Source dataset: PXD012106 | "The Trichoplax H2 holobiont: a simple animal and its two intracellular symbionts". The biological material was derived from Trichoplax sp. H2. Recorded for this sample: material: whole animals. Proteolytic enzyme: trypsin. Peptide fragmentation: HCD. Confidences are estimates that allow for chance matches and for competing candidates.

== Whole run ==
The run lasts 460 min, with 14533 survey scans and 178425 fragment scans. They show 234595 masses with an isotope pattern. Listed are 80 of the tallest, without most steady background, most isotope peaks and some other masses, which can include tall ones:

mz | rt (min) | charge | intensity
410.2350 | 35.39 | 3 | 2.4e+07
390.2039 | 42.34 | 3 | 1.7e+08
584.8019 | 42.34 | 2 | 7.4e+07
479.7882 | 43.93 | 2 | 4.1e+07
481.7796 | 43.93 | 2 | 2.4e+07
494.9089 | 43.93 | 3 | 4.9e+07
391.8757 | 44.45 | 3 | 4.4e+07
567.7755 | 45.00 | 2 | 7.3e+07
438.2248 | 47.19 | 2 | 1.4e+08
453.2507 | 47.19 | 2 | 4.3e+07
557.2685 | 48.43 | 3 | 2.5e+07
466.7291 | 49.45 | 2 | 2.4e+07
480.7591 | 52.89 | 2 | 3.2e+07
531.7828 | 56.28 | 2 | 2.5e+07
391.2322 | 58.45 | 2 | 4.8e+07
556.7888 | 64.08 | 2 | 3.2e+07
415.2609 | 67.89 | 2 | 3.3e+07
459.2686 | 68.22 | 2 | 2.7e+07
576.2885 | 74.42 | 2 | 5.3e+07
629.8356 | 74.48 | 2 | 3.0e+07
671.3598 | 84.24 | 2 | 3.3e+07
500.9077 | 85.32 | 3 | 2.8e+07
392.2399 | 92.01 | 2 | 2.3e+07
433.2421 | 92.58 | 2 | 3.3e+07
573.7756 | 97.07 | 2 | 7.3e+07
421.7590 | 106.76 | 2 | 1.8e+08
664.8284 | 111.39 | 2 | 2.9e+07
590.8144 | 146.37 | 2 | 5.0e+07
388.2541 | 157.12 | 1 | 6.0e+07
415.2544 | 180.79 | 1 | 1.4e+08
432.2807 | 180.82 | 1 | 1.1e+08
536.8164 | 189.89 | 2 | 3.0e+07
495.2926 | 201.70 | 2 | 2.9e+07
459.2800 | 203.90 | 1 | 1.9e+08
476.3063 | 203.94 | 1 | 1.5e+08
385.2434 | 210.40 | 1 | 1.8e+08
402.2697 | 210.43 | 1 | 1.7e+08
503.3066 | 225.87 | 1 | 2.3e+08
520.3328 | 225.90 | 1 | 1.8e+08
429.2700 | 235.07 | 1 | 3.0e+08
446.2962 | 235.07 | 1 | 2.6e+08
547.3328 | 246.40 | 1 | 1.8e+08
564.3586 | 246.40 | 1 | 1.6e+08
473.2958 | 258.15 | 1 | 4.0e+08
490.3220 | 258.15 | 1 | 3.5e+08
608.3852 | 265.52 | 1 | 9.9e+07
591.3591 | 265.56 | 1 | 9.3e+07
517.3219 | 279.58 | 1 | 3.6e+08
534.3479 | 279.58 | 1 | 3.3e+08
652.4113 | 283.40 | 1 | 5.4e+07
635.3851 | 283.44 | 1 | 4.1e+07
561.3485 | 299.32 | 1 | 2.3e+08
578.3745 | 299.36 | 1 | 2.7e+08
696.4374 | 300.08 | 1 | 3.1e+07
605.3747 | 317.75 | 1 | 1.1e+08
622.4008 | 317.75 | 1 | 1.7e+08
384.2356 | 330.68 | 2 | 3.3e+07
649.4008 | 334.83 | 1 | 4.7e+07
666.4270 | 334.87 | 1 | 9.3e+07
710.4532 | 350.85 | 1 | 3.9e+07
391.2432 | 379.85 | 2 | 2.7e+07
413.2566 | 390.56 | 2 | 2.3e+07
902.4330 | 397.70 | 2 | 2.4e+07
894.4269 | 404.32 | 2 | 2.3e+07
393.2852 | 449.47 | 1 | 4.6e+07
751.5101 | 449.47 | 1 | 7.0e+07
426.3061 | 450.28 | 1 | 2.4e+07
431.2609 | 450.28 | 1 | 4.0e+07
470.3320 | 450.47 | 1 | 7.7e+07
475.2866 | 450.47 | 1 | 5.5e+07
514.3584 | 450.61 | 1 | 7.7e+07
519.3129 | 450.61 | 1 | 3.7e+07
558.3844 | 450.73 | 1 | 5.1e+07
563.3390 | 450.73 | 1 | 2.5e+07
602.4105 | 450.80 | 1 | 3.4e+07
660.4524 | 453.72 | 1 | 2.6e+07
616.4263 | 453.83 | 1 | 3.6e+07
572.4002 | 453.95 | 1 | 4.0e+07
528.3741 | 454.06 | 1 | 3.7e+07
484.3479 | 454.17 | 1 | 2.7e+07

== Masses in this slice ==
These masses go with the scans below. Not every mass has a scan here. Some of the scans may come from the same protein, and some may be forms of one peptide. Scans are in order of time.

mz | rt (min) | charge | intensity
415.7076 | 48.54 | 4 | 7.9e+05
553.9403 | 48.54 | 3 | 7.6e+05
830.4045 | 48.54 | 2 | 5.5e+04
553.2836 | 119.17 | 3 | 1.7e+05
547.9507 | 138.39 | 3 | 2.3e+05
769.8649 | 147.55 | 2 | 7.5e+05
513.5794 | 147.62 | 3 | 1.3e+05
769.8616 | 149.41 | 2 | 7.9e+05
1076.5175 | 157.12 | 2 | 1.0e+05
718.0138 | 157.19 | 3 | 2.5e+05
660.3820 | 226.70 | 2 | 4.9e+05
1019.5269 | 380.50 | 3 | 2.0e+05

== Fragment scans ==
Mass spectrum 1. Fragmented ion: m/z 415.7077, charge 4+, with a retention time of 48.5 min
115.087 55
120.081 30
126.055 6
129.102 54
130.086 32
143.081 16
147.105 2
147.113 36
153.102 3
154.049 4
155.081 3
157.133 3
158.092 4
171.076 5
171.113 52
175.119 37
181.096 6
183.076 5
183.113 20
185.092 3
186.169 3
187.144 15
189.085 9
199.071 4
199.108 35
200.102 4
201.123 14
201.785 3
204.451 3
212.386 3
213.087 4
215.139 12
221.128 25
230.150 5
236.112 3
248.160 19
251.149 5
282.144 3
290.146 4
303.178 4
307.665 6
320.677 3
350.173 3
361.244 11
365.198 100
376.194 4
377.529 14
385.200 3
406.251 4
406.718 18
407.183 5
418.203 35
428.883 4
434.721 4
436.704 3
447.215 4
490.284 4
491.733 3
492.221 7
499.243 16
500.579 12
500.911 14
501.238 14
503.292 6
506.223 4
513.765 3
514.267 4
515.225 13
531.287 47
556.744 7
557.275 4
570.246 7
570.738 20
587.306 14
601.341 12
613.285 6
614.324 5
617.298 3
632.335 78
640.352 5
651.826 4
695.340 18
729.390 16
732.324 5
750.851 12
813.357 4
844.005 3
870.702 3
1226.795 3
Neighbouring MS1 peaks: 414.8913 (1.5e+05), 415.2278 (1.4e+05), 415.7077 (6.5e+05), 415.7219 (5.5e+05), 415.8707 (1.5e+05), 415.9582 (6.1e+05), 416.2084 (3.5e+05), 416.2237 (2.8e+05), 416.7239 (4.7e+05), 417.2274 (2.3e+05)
Interpreted peaks: y1 +K at 147.113, y2 +T at 248.160, y3 +I at 361.244, y4 +E at 490.284, y8 2+ at 513.765, y9 2+ +F at 587.306, y10 2+ +E at 651.826, y11 2+ +S at 695.340, b2 +AA at 143.081, y1-H2O at 129.102, y1-NH3 at 130.086, y2-H2O at 230.150, y12-NH3 2+ at 750.851, a2 at 115.087, imm. F at 120.081, y8 2+ isotope at 514.267
Interpretation: AAQSEFDRQHEITK (0.99)
Protein: Uncharacterized protein (TRIADDRAFT_37214, B3RPD7, Trichoplax adhaerens)
Likely also present: TPTLQDR [z=2] - y1 at 175.119, b2 at 199.108, y2 at 290.146, y3 at 418.203, y4 at 531.287, y5 at 632.335, y6 at 729.390

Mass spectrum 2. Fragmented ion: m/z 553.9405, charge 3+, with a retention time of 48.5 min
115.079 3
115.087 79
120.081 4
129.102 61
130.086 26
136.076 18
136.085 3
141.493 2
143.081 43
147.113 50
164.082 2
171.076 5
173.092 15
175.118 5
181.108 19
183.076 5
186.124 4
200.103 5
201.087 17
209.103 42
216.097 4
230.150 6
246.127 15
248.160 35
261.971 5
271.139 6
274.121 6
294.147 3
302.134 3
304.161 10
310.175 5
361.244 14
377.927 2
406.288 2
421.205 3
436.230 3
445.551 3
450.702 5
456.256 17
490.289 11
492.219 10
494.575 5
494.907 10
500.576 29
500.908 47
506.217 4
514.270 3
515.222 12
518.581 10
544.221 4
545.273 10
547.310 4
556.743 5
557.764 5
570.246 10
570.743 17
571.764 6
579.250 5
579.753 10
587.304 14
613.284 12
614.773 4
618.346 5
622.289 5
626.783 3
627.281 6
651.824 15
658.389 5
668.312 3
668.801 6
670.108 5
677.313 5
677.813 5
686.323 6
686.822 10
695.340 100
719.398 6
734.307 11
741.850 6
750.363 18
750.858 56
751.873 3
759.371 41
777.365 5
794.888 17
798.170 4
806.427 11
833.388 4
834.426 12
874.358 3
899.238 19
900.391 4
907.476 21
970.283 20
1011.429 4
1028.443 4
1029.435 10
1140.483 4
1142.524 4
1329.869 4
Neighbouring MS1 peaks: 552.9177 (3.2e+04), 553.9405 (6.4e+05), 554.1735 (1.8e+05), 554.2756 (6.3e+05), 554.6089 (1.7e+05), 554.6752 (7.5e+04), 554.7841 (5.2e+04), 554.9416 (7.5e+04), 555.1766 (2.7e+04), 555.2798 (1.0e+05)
The same neutral mass as scan 1, at another charge and at about the same time. Shared peaks include scan 1's b2, y1, y2, y3, y4, y9 2+, y10 2+ and y11 2+.
Interpreted peaks: y1 +K at 147.113, y2 +T at 248.160, y3 +I at 361.244, y4 +E at 490.289, y7 2+ +RQH at 456.256, y9 2+ +FD at 587.304, y10 2+ +E at 651.824, y11 2+ +S at 695.340, y12 2+ +Q at 759.371, y13 2+ +A at 794.888, b2 +AA at 143.081, b3 +Q at 271.139, y1-H2O at 129.102, y1-NH3 at 130.086, y2-H2O at 230.150, y11-NH3 2+ at 686.822, y12-H2O 2+ at 750.363, y12-NH3 2+ at 750.858, a2 at 115.087, internal-AQ at 200.103, internal-QS at 216.097, imm. F at 120.081
Interpretation: AAQSEFDRQHEITK (0.99)
Protein: Uncharacterized protein (TRIADDRAFT_37214, B3RPD7, Trichoplax adhaerens)

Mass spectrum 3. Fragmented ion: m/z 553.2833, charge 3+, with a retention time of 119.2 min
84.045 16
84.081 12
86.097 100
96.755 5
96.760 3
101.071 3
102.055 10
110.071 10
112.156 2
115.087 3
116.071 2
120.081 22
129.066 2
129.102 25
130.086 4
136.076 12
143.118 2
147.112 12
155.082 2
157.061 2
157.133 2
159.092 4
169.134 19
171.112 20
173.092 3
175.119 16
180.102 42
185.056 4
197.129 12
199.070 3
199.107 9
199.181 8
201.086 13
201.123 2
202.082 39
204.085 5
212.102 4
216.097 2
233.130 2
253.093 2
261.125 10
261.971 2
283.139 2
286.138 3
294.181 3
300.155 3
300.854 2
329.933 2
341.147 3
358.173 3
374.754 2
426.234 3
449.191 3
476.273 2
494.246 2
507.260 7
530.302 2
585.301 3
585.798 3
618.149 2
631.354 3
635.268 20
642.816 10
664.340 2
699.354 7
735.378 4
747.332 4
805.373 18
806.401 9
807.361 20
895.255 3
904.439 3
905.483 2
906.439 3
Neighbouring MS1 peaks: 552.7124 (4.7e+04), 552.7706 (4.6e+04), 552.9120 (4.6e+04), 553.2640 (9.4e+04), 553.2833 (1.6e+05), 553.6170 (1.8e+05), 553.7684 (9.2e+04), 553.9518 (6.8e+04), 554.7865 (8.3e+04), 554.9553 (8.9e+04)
Interpreted peaks: y1 +R at 175.119, y4 +NQL at 530.302, y5 +T at 631.354, y9 2+ at 507.260, y11 2+ +GV at 585.301, y12 2+ +D at 642.816, y13 2+ +L at 699.354, b2 +LM[Oxidation] at 261.125, y7-H2O 2+ at 426.234, b2-CH4SO at 197.129, a2 at 233.130, internal-LDG at 286.138, imm. Q-NH3 at 84.045, imm. L/I at 86.097, imm. Q at 101.071, imm. H at 110.071, y11 2+ isotope at 585.798
Interpretation: LM[Oxidation]LDGVGSTHTNQLR (0.99)
Protein: Uncharacterized protein (TRIADDRAFT_37214, B3RPD7, Trichoplax adhaerens)

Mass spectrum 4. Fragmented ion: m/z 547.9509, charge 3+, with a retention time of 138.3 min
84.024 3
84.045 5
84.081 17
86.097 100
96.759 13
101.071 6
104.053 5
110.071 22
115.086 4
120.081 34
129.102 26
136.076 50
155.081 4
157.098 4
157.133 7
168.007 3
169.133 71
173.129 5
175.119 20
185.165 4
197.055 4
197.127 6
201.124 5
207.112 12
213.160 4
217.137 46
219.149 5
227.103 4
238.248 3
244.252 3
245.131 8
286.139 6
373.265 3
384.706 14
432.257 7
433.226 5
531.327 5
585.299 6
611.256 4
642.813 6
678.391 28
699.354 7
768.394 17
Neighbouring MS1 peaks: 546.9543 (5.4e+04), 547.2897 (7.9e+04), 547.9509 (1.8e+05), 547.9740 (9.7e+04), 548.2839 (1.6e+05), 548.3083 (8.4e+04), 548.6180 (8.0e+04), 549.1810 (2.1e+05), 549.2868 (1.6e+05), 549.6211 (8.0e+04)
Against scan 3, this peptide measures about 16.00 Da lighter. Shared peaks include that scan's y1, y11 2+, y12 2+ and y13 2+. Moved by the same mass: that scan's b2 to 245.131.
Interpreted peaks: y1 +R at 175.119, y6 2+ at 384.706, y11 2+ at 585.299, y12 2+ +D at 642.813, y13 2+ +L at 699.354, b2 +LM at 245.131, a2 at 217.137, internal-LDG at 286.139, imm. Q-NH3 at 84.045, imm. L/I at 86.097, imm. Q at 101.071, imm. M at 104.053, imm. H at 110.071
Interpretation: LMLDGVGSTHTNQLR (0.90)
Protein: Uncharacterized protein (TRIADDRAFT_37214, B3RPD7, Trichoplax adhaerens)

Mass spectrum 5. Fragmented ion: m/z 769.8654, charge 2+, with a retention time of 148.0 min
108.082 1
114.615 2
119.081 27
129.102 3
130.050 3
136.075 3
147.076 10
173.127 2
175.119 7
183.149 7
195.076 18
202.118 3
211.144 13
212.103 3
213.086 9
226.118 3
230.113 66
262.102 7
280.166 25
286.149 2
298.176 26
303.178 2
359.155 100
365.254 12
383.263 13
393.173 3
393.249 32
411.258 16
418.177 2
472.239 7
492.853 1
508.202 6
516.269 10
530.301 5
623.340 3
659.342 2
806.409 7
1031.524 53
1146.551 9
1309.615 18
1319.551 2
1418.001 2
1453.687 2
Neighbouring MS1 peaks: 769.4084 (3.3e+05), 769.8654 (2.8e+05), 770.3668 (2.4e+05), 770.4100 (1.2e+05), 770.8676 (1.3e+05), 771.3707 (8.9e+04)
Interpreted peaks: y1 +R at 175.119, y2 +Q at 303.178, y4 +NL at 530.301, y5 +E at 659.342, y6 +F at 806.409, y8 +PQ at 1031.524, y8 2+ at 516.269, y9 +D at 1146.551, y10 +Y at 1309.615, b2 +TQ at 230.113, b3 +Y at 393.173, b4 +D at 508.202, y2-NH3 at 286.149, b2-H2O at 212.103, b2-NH3 at 213.086, a2 at 202.118, imm. Y at 136.075
Interpretation: TQYDPQFENLQR (0.99)
Protein: Uncharacterized protein (TRIADDRAFT_37214, B3RPD7, Trichoplax adhaerens)

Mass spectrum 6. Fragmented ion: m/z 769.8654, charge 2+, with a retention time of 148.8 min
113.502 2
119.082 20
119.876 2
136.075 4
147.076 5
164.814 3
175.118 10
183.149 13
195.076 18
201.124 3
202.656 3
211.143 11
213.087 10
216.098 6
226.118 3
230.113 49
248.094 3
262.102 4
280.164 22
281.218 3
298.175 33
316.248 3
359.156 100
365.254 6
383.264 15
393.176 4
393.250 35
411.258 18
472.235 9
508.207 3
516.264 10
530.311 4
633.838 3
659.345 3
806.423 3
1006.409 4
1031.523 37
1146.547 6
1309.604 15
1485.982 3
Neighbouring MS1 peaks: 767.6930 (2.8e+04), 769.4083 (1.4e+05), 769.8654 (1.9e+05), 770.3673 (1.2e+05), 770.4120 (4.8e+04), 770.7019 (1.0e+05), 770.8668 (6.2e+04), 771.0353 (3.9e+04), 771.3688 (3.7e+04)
The same precursor as scan 5. The peaks in common include scan 5's y1, y4, y5, y6, y8, y8 2+, y9 and y10.
Interpreted peaks: y1 +R at 175.118, y4 +NLQ at 530.311, y5 +E at 659.345, y6 +F at 806.423, y8 +PQ at 1031.523, y8 2+ at 516.264, y9 +D at 1146.547, y10 +Y at 1309.604, b2 +TQ at 230.113, b3 +Y at 393.176, b4 +D at 508.207, b2-NH3 at 213.087, imm. Y at 136.075
Interpretation: TQYDPQFENLQR (0.99)
Protein: Uncharacterized protein (TRIADDRAFT_37214, B3RPD7, Trichoplax adhaerens)

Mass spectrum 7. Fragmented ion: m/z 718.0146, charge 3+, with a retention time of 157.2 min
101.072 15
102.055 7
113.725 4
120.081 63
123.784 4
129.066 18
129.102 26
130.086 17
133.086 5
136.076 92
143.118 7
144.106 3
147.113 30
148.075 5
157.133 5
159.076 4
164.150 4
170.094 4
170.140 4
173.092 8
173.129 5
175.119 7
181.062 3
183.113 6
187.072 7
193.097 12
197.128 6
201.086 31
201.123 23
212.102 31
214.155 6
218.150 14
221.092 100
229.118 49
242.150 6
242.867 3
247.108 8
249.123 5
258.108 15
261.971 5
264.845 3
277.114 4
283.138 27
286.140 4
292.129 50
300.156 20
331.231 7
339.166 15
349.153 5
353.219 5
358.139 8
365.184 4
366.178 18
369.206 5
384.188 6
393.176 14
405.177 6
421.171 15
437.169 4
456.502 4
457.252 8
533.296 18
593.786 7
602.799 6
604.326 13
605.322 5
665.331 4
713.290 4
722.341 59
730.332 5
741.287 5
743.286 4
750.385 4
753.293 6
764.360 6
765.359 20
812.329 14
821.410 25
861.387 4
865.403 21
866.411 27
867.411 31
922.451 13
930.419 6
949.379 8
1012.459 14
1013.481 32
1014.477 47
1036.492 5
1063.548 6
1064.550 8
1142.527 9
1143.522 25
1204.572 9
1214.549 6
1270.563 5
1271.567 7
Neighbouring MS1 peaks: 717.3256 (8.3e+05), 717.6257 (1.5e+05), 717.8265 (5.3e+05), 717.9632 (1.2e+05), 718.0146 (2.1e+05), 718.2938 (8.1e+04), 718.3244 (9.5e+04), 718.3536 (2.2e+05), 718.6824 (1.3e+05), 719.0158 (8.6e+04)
Interpreted peaks: y1 +R at 175.119, y7 at 722.341, y8 +V at 821.410, y9 +T at 922.451, y12 2+ +PNA at 602.799, b2 +QL at 242.150, b7 at 730.332, y12-H2O 2+ at 593.786, b3-NH3 at 339.166, b9-H2O at 930.419, a1 at 101.072, a2 at 214.155, imm. F at 120.081
Interpretation: QLNSTDAFAPNATVGTNSTSR (0.90)
Protein: Uncharacterized protein (TRIADDRAFT_37214, B3RPD7, Trichoplax adhaerens)
Likely also present: YGAEFTC[Carbamidomethyl]ASDLAK [z=2] - y1 at 147.113, y2 at 218.150, b2 at 221.092, b3 at 292.129, y3 at 331.231, b4 at 421.171, y5 at 533.296, y6 at 604.326, y7 at 764.360, y8 at 865.403

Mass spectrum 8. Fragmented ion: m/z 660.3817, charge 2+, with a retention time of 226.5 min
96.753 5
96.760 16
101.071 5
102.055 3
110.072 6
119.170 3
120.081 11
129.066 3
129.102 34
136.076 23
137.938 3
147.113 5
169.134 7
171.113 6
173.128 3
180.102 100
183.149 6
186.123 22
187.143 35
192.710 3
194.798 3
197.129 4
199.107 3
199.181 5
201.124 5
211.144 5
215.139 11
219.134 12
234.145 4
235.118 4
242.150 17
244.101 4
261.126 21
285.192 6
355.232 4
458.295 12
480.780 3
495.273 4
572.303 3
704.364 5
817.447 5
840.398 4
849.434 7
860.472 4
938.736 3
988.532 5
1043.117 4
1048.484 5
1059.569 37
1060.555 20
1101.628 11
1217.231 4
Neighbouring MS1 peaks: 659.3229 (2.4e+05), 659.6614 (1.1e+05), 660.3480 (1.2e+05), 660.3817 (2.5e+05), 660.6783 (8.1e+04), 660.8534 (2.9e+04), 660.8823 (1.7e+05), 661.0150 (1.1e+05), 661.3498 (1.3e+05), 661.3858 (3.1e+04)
Interpreted peaks: y2 +LS at 219.134, b2 +GK at 186.123, b3 +V at 285.192, b9 at 988.532, b10 +I at 1101.628, y2-H2O at 201.124, imm. Q at 101.071, imm. Y at 136.076
Interpretation: GKVPTTYIQILS (0.90)
Protein: Uncharacterized protein (TRIADDRAFT_37214, B3RPD7, Trichoplax adhaerens)

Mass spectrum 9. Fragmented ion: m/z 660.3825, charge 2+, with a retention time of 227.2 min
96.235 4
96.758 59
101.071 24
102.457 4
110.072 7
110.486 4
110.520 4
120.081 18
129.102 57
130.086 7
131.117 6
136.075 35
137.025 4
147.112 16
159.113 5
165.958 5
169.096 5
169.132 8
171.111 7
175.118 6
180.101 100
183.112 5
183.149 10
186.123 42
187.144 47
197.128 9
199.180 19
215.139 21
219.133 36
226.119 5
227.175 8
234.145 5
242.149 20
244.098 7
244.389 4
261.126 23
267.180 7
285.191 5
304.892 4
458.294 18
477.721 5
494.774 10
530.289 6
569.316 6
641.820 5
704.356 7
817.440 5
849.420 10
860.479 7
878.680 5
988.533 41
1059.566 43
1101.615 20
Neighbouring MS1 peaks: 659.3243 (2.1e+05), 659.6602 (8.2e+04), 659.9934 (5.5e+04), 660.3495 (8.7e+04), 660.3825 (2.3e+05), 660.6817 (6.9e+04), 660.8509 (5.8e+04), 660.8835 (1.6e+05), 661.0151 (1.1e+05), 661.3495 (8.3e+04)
The same precursor as scan 8. Recurring here: that scan's b2, b3, b9, b10 and y2.
Interpreted peaks: y2 +LS at 219.133, b2 +GK at 186.123, b3 +V at 285.191, b8 at 860.479, b9 +Q at 988.533, b9 2+ at 494.774, b10 +I at 1101.615, b2-NH3 at 169.096, b3-H2O at 267.180, internal-PTTYIQ at 704.356, imm. Q at 101.071, imm. Y at 136.075
Interpretation: GKVPTTYIQILS (0.90)
Protein: Uncharacterized protein (TRIADDRAFT_37214, B3RPD7, Trichoplax adhaerens)

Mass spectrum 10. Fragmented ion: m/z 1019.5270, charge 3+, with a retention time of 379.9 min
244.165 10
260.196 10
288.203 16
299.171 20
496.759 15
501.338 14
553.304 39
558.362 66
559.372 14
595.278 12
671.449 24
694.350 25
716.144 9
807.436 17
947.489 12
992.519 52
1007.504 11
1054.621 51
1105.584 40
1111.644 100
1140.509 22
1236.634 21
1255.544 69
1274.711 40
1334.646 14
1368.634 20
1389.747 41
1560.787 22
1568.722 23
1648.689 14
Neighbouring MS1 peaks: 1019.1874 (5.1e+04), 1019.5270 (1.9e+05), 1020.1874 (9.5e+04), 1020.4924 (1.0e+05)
Interpreted peaks: y2 +IK at 260.196, y5 +GAL at 501.338, y6 +G at 558.362, y7 +L at 671.449, y11 at 1054.621, y12 +G at 1111.644, y13 +Y at 1274.711, y14 +D at 1389.747, y16 +GN at 1560.787, b5 at 595.278, b6 +V at 694.350, b7 +L at 807.436, b9 +GQ at 992.519, b9 2+ at 496.759, b10 +L at 1105.584, b10 2+ at 553.304, b11 +M at 1236.634, internal-LGQ at 299.171
Interpretation: LTNHEVLGQLMTSAGNDYGPNTALGGALIK at M+1 (0.99)
Protein: Uncharacterized protein (TRIADDRAFT_37214, B3RPD7, Trichoplax adhaerens)

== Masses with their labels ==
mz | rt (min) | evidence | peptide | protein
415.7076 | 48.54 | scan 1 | AAQSEFDRQHEITK | Uncharacterized protein (B3RPD7)
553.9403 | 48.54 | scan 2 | AAQSEFDRQHEITK | Uncharacterized protein (B3RPD7)
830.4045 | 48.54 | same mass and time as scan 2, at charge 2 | AAQSEFDRQHEITK | Uncharacterized protein (B3RPD7)
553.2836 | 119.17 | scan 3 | LM[Oxidation]LDGVGSTHTNQLR | Uncharacterized protein (B3RPD7)
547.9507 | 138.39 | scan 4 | LMLDGVGSTHTNQLR | Uncharacterized protein (B3RPD7)
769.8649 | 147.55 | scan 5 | TQYDPQFENLQR | Uncharacterized protein (B3RPD7)
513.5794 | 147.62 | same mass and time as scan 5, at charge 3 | TQYDPQFENLQR | Uncharacterized protein (B3RPD7)
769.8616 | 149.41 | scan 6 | TQYDPQFENLQR | Uncharacterized protein (B3RPD7)
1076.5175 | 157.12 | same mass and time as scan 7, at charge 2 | QLNSTDAFAPNATVGTNSTSR | Uncharacterized protein (B3RPD7)
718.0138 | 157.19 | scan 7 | QLNSTDAFAPNATVGTNSTSR | Uncharacterized protein (B3RPD7)
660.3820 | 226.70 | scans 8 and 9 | GKVPTTYIQILS | Uncharacterized protein (B3RPD7)
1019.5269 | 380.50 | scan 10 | LTNHEVLGQLMTSAGNDYGPNTALGGALIK at M+1 | Uncharacterized protein (B3RPD7)

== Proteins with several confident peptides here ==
- Scans 1, 2, 3, 4, 5, 6, 7, 8, 9 and 10: 6 peptides of Uncharacterized protein (TRIADDRAFT_37214, B3RPD7, Trichoplax adhaerens). These scans cover residues 32-43, 87-116, 200-228, 254-274 and 339-350 of its 350 residues.